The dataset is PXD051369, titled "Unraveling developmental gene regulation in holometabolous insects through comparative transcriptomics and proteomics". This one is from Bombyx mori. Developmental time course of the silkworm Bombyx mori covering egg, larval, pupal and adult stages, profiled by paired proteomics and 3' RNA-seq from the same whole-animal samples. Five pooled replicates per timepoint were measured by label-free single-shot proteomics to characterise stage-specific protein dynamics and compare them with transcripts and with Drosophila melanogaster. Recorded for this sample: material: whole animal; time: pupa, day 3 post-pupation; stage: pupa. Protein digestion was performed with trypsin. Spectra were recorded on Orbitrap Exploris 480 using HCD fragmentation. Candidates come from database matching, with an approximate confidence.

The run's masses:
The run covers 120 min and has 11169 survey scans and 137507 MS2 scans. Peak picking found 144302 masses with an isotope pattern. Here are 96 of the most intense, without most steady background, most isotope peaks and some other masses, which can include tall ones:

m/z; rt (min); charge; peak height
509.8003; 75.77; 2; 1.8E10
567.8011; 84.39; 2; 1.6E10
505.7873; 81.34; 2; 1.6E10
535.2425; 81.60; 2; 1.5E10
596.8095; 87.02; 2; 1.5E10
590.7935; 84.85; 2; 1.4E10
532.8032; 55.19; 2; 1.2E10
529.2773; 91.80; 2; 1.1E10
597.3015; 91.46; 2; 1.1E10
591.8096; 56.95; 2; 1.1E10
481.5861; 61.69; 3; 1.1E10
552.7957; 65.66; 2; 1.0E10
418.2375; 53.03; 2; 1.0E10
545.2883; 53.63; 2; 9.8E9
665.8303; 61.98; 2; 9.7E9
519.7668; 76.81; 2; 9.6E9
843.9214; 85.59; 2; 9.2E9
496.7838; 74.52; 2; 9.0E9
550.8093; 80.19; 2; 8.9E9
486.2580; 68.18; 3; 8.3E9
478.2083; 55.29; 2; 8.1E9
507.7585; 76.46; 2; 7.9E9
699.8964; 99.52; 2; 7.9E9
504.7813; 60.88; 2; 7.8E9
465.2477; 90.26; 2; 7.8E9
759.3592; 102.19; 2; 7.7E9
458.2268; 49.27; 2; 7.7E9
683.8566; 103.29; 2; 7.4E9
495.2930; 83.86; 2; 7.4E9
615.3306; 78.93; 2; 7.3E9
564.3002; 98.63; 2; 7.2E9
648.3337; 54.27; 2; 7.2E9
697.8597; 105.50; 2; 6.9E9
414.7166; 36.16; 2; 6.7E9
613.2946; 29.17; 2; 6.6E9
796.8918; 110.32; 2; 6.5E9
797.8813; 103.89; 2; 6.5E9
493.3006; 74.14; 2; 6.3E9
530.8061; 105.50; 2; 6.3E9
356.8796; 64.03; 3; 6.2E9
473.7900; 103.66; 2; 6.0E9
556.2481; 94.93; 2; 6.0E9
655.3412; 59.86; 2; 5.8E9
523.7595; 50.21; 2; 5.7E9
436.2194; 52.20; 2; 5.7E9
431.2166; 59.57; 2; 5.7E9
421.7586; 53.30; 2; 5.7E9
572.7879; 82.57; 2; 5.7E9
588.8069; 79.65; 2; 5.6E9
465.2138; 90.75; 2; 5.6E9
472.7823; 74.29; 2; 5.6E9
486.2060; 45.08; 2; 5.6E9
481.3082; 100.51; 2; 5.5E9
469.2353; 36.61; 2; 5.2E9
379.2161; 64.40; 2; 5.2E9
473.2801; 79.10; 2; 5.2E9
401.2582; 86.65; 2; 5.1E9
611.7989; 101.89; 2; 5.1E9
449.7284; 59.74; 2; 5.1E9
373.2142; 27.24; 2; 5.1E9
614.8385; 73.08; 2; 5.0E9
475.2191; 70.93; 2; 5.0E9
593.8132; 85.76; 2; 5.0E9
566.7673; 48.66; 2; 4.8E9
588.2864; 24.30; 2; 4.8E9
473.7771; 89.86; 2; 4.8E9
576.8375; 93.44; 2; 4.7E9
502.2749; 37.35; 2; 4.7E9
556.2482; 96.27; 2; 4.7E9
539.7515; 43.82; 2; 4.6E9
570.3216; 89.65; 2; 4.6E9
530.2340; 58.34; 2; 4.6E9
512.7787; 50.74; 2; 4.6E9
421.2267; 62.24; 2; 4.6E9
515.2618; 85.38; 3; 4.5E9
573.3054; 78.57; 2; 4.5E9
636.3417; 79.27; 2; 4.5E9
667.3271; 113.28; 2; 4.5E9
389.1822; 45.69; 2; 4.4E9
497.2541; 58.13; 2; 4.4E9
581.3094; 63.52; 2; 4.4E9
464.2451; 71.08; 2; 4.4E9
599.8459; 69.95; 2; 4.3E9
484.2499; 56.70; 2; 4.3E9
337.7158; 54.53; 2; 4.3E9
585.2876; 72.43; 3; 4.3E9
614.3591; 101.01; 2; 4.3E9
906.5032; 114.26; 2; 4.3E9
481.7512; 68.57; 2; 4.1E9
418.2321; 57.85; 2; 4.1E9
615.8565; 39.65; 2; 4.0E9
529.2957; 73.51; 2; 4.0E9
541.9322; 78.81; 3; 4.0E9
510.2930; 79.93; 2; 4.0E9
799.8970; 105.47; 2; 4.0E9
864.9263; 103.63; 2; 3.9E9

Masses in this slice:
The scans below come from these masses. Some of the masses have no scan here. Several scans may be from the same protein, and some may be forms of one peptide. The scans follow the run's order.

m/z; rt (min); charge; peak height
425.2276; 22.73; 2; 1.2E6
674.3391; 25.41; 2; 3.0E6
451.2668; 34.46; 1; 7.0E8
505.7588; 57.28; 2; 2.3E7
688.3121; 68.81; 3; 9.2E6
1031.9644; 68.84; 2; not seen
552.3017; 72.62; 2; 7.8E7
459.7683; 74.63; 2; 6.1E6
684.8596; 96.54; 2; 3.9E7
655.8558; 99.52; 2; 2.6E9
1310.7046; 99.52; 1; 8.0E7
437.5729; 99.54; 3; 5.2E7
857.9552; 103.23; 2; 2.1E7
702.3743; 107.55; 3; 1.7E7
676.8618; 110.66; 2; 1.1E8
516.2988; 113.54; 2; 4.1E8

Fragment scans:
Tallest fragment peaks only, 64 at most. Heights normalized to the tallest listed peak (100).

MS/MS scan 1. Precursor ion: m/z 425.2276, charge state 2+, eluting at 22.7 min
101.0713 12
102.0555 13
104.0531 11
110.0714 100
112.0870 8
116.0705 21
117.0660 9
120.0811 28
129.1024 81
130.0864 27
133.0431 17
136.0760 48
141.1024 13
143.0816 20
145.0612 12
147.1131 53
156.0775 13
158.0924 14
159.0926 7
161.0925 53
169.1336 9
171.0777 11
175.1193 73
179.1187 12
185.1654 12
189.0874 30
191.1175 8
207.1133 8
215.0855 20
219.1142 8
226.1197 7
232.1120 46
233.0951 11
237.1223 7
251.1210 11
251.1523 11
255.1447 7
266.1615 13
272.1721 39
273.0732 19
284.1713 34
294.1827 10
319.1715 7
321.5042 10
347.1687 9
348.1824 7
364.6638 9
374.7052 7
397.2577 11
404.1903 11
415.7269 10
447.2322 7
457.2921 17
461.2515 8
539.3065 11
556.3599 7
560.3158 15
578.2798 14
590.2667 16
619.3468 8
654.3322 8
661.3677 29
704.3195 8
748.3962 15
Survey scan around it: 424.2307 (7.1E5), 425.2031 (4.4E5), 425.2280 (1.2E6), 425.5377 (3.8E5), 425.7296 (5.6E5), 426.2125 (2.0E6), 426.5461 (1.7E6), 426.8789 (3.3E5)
Explained peaks: y1 +K (147.1131), y2 +H (284.1713), y3 +L (397.2577), y4 +Y (560.3158), y5 +T (661.3677), y6 +S (748.3962), y6 2+ (374.7052), b2 +TS (189.0874), y1-H2O (129.1024), y1-NH3 (130.0864), y2-H2O (266.1615), b2-H2O (171.0777), a2 (161.0925), immonium H (110.0714), immonium Y (136.0760)
Candidate: TSTYLHK - 0.99

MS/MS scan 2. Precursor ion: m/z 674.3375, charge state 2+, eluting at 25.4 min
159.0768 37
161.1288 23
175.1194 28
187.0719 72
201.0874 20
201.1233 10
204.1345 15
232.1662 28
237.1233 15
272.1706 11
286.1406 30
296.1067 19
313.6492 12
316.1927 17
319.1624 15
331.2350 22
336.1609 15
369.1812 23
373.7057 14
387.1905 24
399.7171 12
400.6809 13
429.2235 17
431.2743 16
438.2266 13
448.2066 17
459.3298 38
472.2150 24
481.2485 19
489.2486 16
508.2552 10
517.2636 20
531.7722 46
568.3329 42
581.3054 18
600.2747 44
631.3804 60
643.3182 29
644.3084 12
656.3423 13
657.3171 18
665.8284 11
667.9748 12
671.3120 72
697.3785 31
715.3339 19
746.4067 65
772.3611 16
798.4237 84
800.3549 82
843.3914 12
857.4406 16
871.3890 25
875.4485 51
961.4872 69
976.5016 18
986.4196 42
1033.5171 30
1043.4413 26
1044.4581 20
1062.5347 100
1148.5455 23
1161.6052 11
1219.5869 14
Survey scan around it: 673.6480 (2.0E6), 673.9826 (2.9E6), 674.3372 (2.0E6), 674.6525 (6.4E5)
Explained peaks: y1 +R (175.1194), y3 +AK(cam) (431.2743), y4 +H (568.3329), y5 +E (697.3785), y6 +T (798.4237), y6 2+ (399.7171), y7 +Y (961.4872), y7 2+ (481.2485), y8 +T (1062.5347), y8 2+ (531.7722), y9 +V (1161.6052), y9 2+ (581.3054), b2 +DA (187.0719), b3 +V (286.1406), b4 +T (387.1905), b4-H2O (369.1812), a2 (159.0768), parent-NH3 2+ (665.8284)
Candidate: DAVTYTEHAK(cam)R - 0.70

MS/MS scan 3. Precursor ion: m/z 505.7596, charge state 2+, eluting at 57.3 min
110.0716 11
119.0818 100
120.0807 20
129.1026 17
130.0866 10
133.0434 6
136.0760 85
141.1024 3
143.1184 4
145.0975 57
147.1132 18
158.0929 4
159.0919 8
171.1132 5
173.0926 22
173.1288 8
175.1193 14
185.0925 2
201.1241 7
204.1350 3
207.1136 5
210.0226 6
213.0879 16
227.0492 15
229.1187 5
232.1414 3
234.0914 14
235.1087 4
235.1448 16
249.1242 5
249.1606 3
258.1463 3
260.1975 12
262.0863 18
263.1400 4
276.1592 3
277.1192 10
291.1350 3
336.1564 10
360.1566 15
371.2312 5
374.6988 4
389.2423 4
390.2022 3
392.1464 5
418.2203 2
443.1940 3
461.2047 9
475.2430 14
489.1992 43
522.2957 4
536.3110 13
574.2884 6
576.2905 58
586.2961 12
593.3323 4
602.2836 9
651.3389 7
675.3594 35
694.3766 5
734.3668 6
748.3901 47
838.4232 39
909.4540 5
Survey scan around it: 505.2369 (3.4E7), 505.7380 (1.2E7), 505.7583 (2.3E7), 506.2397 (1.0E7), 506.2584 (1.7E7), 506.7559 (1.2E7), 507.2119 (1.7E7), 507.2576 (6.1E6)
Explained peaks: y1 +R (175.1193), y2 +G (232.1414), y3 +W (418.2203), y4 +G (475.2430), y5 +T (576.2905), y6 +V (675.3594), y7 +Y (838.4232), y8 +A (909.4540), b2 +TA (173.0926), b3 +Y (336.1564), y1-NH3 (158.0929), a2 (145.0975), int. VTG (258.1463), immonium Y (136.0760), immonium W (159.0919)
Candidate: TAYVTGWGR - 0.99

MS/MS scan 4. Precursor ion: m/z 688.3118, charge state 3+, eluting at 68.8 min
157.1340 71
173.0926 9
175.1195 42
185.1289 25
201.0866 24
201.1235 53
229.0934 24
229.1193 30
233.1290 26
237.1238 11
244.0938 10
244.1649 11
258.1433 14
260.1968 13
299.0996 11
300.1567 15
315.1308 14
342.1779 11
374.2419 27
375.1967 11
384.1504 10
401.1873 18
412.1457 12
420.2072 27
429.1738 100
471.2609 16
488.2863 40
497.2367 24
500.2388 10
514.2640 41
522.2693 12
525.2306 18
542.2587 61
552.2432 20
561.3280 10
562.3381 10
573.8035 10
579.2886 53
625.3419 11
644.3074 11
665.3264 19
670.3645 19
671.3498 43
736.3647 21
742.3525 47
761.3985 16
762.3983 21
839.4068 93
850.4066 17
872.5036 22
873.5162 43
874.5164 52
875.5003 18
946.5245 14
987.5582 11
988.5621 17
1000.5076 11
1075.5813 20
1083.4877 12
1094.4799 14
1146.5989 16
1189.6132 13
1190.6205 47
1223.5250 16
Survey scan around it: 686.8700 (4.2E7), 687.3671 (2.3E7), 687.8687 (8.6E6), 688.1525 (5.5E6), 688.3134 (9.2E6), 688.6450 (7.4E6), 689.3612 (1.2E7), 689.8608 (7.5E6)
Explained peaks: y1 +R (175.1195), y3 +AE (375.1967), y4 +F (522.2693), y5 +G (579.2886), y6 +Y (742.3525), y7 +P (839.4068), y7 2+ (420.2072), y9 +DE (1083.4877), b3 +LGE (300.1567), b5 +HD (552.2432), b6 +L (665.3264), b7 +A (736.3647), b8 +N (850.4066), b10 +ED (1094.4799), b11 +E (1223.5250), int. ANE (315.1308)
Candidate: LGEHDLANEDEPYGFAER selected as M+1 - 0.99

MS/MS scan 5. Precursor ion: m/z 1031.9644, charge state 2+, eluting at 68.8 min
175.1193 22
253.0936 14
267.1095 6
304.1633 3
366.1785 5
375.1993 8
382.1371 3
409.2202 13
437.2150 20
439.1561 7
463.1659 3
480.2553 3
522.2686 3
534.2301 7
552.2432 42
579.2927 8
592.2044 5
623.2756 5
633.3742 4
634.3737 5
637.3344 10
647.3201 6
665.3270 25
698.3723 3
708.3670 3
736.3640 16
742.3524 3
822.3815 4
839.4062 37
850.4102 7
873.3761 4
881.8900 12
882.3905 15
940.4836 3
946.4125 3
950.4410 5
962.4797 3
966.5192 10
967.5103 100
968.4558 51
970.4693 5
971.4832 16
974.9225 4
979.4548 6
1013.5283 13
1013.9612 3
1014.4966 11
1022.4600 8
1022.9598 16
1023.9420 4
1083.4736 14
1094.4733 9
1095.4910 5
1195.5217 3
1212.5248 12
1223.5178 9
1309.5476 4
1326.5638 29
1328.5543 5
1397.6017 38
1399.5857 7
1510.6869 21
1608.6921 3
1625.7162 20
Explained peaks: y1 +R (175.1193), y2 +E (304.1633), y3 +A (375.1993), y4 +F (522.2686), y5 +G (579.2927), y6 +Y (742.3524), y7 +P (839.4062), y8 +E (968.4558), y9 +D (1083.4736), y10 +E (1212.5248), y11 +N (1326.5638), y12 +A (1397.6017), y13 +L (1510.6869), y14 +D (1625.7162), y15 2+ +H (881.8900), y16 2+ +E (946.4125), y17 2+ +G (974.9225), b4 (437.2150), b5 +D (552.2432), b6 +L (665.3270), b7 +A (736.3640), b8 +N (850.4102), b9 +E (979.4548), b10 +D (1094.4733), b11 +E (1223.5178), y7-NH3 (822.3815), y8-H2O (950.4410), y11-NH3 (1309.5476), y14-NH3 (1608.6921), y15-NH3 2+ (873.3761), b5-H2O (534.2301), b6-H2O (647.3201), a4 (409.2202), a6 (637.3344), a7 (708.3670), a11 (1195.5217), parent-H2O 2+ (1022.4600), parent-NH3 2+ (1022.9598), int. HD (253.0936), int. EH (267.1095), int. HDL (366.1785), int. EHD (382.1371), int. GEHD (439.1561), y15 2+ isotope (882.3905)
Candidate: LGEHDLANEDEPYGFAER selected as M+1 - 0.99

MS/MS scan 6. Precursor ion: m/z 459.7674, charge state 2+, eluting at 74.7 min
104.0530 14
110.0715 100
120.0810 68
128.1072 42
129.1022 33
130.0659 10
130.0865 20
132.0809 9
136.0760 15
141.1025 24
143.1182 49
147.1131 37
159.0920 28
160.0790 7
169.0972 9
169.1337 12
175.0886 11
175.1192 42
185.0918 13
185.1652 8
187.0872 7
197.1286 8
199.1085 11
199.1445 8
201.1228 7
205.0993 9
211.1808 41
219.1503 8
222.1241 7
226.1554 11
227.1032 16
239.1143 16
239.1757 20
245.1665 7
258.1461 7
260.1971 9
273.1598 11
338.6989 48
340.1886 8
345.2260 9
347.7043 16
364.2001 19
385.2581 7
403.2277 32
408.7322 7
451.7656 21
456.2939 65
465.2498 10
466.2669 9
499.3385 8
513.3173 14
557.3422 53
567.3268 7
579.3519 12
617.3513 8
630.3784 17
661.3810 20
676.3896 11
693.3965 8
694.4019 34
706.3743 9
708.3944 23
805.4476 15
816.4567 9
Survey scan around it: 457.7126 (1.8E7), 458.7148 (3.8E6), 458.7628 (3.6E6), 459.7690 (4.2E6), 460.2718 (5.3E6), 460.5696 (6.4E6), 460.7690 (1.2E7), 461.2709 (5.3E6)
Explained peaks: y1 +K (147.1131), y4 +FAT (466.2669), y5 +I (579.3519), y6 +E (708.3944), y7 +P (805.4476), y7 2+ (403.2277), b3 +IPE (340.1886), y1-H2O (129.1022), y1-NH3 (130.0865), immonium F (120.0810)
Candidate: IPEIFATK - 0.99

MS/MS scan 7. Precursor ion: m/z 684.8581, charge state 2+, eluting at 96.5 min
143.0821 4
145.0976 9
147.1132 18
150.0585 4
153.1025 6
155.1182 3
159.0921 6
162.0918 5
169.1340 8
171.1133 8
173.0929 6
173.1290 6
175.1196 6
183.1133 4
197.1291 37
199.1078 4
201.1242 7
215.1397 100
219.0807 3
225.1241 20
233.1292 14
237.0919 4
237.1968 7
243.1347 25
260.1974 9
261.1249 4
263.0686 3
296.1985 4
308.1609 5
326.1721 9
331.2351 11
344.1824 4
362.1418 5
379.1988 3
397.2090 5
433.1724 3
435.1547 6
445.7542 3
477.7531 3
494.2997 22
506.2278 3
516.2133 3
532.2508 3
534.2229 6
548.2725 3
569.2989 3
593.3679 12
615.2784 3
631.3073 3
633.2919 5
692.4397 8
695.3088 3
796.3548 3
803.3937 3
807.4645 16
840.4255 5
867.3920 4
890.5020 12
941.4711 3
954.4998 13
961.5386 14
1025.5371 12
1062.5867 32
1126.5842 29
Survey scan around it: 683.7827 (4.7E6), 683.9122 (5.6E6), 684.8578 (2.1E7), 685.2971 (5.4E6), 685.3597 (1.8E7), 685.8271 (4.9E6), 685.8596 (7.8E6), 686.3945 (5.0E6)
Explained peaks: y1 +K (147.1132), y2 +L (260.1974), y3 +A (331.2351), y4 +Y (494.2997), y5 +V (593.3679), y6 +V (692.4397), y7 +D (807.4645), y8 +M(ox) (954.4998), y8 2+ (477.7531), y9 +A (1025.5371), y10 +T (1126.5842), b2 +(ac)-TV (243.1347), b3 +T (344.1824), y8-CH4SO (890.5020), y8-CH4SO 2+ (445.7542), y9-CH4SO (961.5386), y10-CH4SO (1062.5867), b2-H2O (225.1241), b3-H2O (326.1721), b4-H2O (397.2090), a2 (215.1397), int. TA-CO (145.0976), int. TA (173.0929), int. VT-CO (173.1290), int. VT-H2O (183.1133), int. VT (201.1242), int. AM(ox) (219.0807), int. M(ox)D (263.0686), int. M(ox)DV (362.1418), int. TAM(ox)D (435.1547)
Candidate: (ac)-TVTAM(ox)DVVYALK - 0.85

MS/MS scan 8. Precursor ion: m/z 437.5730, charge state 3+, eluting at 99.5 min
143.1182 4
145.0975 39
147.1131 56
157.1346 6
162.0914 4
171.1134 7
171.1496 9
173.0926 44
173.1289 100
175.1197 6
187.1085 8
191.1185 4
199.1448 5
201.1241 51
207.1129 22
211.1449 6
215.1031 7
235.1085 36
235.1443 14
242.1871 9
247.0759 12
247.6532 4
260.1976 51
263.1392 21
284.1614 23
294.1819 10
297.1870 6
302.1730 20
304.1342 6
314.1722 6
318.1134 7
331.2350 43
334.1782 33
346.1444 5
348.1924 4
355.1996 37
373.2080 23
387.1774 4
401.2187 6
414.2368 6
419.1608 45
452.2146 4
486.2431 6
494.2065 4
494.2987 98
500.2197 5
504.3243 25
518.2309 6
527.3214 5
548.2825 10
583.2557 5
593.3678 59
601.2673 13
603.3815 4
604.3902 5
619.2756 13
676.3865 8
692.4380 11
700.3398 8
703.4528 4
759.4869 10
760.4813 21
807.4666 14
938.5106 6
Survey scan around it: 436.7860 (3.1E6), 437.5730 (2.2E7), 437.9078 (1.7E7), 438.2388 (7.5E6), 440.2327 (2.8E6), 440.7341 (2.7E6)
Relative to scan 7, the neutral mass is about 58.00 Da lighter. The peaks in common include scan 7's y1, y2, y3, y4, y5, y6 and y7.
Explained peaks: y1 +K (147.1131), y2 +L (260.1976), y3 +A (331.2350), y4 +Y (494.2987), y4 2+ (247.6532), y5 +V (593.3678), y5 2+ (297.1870), y6 +V (692.4380), y7 +D (807.4666), y8 +M (938.5106), b2 +TV (201.1241), b3 +T (302.1730), b4 +A (373.2080), b6 +MD (619.2756), y2-H2O (242.1871), b3-H2O (284.1614), b4-H2O (355.1996), b5-H2O (486.2431), b6-H2O (601.2673), b7-H2O (700.3398), a2 (173.1289), int. TA-CO (145.0975), int. VV-CO (171.1496), int. TA (173.0926), int. DV-CO (187.1085), int. VV (199.1448), int. YA-CO (207.1129), int. DV (215.1031), int. YA (235.1085), int. VY-CO (235.1443), int. MD (247.0759), int. VY (263.1392), int. TAM (304.1342), int. DVV (314.1722), int. AMD (318.1134), int. VYA (334.1782), int. MDV (346.1444), int. YAL (348.1924), int. TAMD (419.1608)
Candidate: TVTAMDVVYALK - 0.99

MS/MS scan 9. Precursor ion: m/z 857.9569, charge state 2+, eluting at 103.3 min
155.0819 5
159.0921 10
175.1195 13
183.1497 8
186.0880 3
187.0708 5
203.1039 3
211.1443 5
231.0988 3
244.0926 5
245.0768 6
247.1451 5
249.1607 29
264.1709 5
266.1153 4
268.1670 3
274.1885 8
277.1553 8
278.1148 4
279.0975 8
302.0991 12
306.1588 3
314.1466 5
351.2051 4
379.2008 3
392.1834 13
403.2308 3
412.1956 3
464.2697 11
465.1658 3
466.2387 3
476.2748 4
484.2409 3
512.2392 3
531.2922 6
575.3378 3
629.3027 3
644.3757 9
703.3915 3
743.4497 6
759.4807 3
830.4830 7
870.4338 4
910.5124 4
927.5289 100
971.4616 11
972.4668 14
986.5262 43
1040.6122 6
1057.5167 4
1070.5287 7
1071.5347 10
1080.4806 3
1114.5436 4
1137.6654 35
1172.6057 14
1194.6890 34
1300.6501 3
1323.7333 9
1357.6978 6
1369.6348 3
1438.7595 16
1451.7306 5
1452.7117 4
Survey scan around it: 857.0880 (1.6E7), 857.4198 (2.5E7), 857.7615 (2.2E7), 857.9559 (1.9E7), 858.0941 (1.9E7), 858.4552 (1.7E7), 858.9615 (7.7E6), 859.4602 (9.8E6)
Explained peaks: y1 +R (175.1195), y2 +V (274.1885), y3 +E (403.2308), y4 +Q (531.2922), y5 +L (644.3757), y6 +V (743.4497), y7 +S (830.4830), y8 +P (927.5289), y8 2+ (464.2697), y9 +L (1040.6122), y10 +P (1137.6654), y11 +G (1194.6890), y12 +E (1323.7333), y13 +D (1438.7595), b2 +LY (277.1553), b3 +D (392.1834), b9 (972.4668), b10 +V (1071.5347), y8-NH3 (910.5124), a2 (249.1607), int. GP (155.0819), int. PL-CO (183.1497), int. EG (187.0708), int. PL (211.1443), int. DE (245.0768), int. GPL (268.1670), int. YD (279.0975), int. DEG (302.0991), int. YDEG (465.1658)
Candidate: LYDEGPLPSVLQEVR - 0.99

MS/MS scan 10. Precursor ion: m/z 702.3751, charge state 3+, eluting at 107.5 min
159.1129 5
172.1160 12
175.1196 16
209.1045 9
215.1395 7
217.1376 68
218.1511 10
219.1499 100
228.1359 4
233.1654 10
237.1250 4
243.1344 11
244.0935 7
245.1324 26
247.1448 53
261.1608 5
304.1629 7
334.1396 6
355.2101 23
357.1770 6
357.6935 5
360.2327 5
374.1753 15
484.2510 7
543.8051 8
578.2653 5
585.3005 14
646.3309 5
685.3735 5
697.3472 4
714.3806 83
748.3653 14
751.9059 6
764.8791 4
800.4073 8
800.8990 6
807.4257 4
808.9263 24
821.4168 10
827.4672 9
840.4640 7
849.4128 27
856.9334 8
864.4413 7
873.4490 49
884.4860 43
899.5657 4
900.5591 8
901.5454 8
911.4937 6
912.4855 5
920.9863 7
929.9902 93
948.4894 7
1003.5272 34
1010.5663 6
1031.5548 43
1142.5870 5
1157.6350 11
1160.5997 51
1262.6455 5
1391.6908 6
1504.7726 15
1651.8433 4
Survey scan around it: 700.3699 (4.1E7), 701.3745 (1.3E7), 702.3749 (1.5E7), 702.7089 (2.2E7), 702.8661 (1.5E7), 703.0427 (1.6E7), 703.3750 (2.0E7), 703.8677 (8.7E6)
Explained peaks: y2 +AK (218.1511), y3 +H (355.2101), y4 +E (484.2510), y5 +T (585.3005), y6 +Y (748.3653), y7 +T (849.4128), y8 +V (948.4894), y13 2+ (751.9059), y14 2+ +N (808.9263), y15 2+ +E (873.4490), y16 2+ +L (929.9902), y17 2+ +F (1003.5272), b2 +VF (247.1448), b3 +L (360.2327), b9 2+ (543.8051), b10 +A (1157.6350), y14-NH3 2+ (800.4073), y15-H2O 2+ (864.4413), y16-H2O 2+ (920.9863), a2 (219.1499), int. HA (209.1045), int. LE-CO (215.1395), int. FL-CO (233.1654), int. LE (243.1344), int. EN (244.0935), int. FL (261.1608), int. LEN (357.1770)
Candidate: VFLENVIRDAVTYTEHAK - 0.99
Probable second peptide in the scan: MIEFGLPALEER, 2+, precursor 702.87. Ions: y1 (175.1196), b2 (245.1324), y2 (304.1629), b3 (374.1753), b5 (578.2653), y6 (714.3806), y7 (827.4672), y8 (884.4860), y9 (1031.5548), y10 (1160.5997)

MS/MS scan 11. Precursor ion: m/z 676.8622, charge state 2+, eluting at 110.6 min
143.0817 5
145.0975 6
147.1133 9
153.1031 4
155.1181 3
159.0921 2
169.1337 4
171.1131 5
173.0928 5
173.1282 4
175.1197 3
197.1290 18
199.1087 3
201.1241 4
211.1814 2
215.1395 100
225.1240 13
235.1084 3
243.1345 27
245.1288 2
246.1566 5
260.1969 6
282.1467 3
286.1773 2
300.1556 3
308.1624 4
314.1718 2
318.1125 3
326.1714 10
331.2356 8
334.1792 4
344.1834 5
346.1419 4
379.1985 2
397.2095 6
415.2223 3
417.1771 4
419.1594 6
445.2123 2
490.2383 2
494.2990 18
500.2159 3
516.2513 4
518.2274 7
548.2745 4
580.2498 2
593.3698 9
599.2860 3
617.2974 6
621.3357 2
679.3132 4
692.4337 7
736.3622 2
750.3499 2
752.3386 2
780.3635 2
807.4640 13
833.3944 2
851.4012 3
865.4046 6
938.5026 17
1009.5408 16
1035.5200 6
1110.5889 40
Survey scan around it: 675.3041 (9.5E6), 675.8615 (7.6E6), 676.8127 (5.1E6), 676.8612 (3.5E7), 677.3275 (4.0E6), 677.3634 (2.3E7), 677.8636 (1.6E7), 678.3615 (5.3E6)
Compared with scan 7, this peptide measures about 15.99 Da lighter. Recurring here: that scan's b3, y1, y2, y3, y4, y5, y6 and y7. Shifted by that mass: scan 7's y8 to 938.5026, y9 to 1009.5408, y10 to 1110.5889.
Explained peaks: y1 +K (147.1133), y2 +L (260.1969), y3 +A (331.2356), y4 +Y (494.2990), y5 +V (593.3698), y6 +V (692.4337), y7 +D (807.4640), y8 +M (938.5026), y9 +A (1009.5408), y10 +T (1110.5889), b2 +(ac)-TV (243.1345), b3 +T (344.1834), b4 +A (415.2223), b2-H2O (225.1240), b3-H2O (326.1714), b4-H2O (397.2095), a2 (215.1395), int. TA-CO (145.0975), int. TA (173.0928), int. VT-CO (173.1282), int. VT (201.1241), int. YA (235.1084), int. DVV (314.1718), int. AMD (318.1125), int. VYA (334.1792), int. MDV (346.1419), int. TAMD (419.1594), int. MDVV (445.2123)
Candidate: (ac)-TVTAMDVVYALK - 0.80

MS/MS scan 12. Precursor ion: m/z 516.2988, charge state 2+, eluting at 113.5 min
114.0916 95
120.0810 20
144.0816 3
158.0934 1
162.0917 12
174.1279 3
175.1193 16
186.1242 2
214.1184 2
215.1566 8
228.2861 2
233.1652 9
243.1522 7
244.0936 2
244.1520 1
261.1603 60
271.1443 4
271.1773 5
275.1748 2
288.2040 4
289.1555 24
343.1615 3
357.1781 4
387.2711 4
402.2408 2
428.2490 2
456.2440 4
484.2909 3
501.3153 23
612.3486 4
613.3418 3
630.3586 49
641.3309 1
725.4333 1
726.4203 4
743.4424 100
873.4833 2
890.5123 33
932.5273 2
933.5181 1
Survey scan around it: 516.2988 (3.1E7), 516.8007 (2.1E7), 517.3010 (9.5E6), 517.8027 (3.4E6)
Explained peaks: y1 +R (175.1193), y2 +I (288.2040), y3 +V (387.2711), y4 +N (501.3153), y5 +E (630.3586), y6 +L (743.4424), y7 +F (890.5123), b2 +(ac)-VF (289.1555), b3 +L (402.2408), y1-NH3 (158.0934), y2-NH3 (271.1773), y4-NH3 (484.2909), y5-H2O (612.3486), y6-H2O (725.4333), y6-NH3 (726.4203), y7-NH3 (873.4833), b2-H2O (271.1443), a1 (114.0916), a2 (261.1603), int. NV-CO (186.1242), int. NV (214.1184), int. EN (244.0936), int. ENV (343.1615), int. LEN (357.1781), int. LENV (456.2440), immonium F (120.0810)
Candidate: (ac)-VFLENVIR - 0.80

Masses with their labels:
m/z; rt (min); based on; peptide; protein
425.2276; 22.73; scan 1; TSTYLHK; Peptidase S1 domain-containing protein (A0A8R2C9V5)
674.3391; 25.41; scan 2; DAVTYTEHAK(cam)R (uncertain); H4-L, if the peptide is right
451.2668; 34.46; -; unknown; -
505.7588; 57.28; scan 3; TAYVTGWGR; Peptidase S1 domain-containing protein (A0A8R2C9V5)
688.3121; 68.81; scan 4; LGEHDLANEDEPYGFAER selected as M+1; Peptidase S1 domain-containing protein (A0A8R2C9V5)
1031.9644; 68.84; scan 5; LGEHDLANEDEPYGFAER selected as M+1; Peptidase S1 domain-containing protein (A0A8R2C9V5)
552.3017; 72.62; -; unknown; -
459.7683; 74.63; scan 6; IPEIFATK; Peptidase S1 domain-containing protein (A0A8R2C9V5)
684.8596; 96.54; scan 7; (ac)-TVTAM(ox)DVVYALK; H4-L
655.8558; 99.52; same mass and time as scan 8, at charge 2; TVTAMDVVYALK; H4-L
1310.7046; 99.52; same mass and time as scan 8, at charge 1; TVTAMDVVYALK; H4-L
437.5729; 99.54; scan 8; TVTAMDVVYALK; H4-L
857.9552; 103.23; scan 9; LYDEGPLPSVLQEVR; Peptidase S1 domain-containing protein (A0A8R2C9V5)
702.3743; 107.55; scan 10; VFLENVIRDAVTYTEHAK; H4-L
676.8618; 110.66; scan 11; (ac)-TVTAMDVVYALK (uncertain); H4-L, if the peptide is right
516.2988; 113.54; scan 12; (ac)-VFLENVIR (uncertain); H4-L, if the peptide is right

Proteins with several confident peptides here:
- Scans 1, 3, 4, 5, 6 and 9: 5 peptides of Peptidase S1 domain-containing protein (A0A8R2C9V5). These scans cover residues 162-169, 788-794, 824-841 and 892-915 of its 1009 residues.
- Scans 7, 8 and 10: 2 peptides of Histone H4 (H4-L, B9X1S5). These scans cover residues 61-78 and 81-92 of its 103 residues. Scans 2, 11 and 12 may belong here too.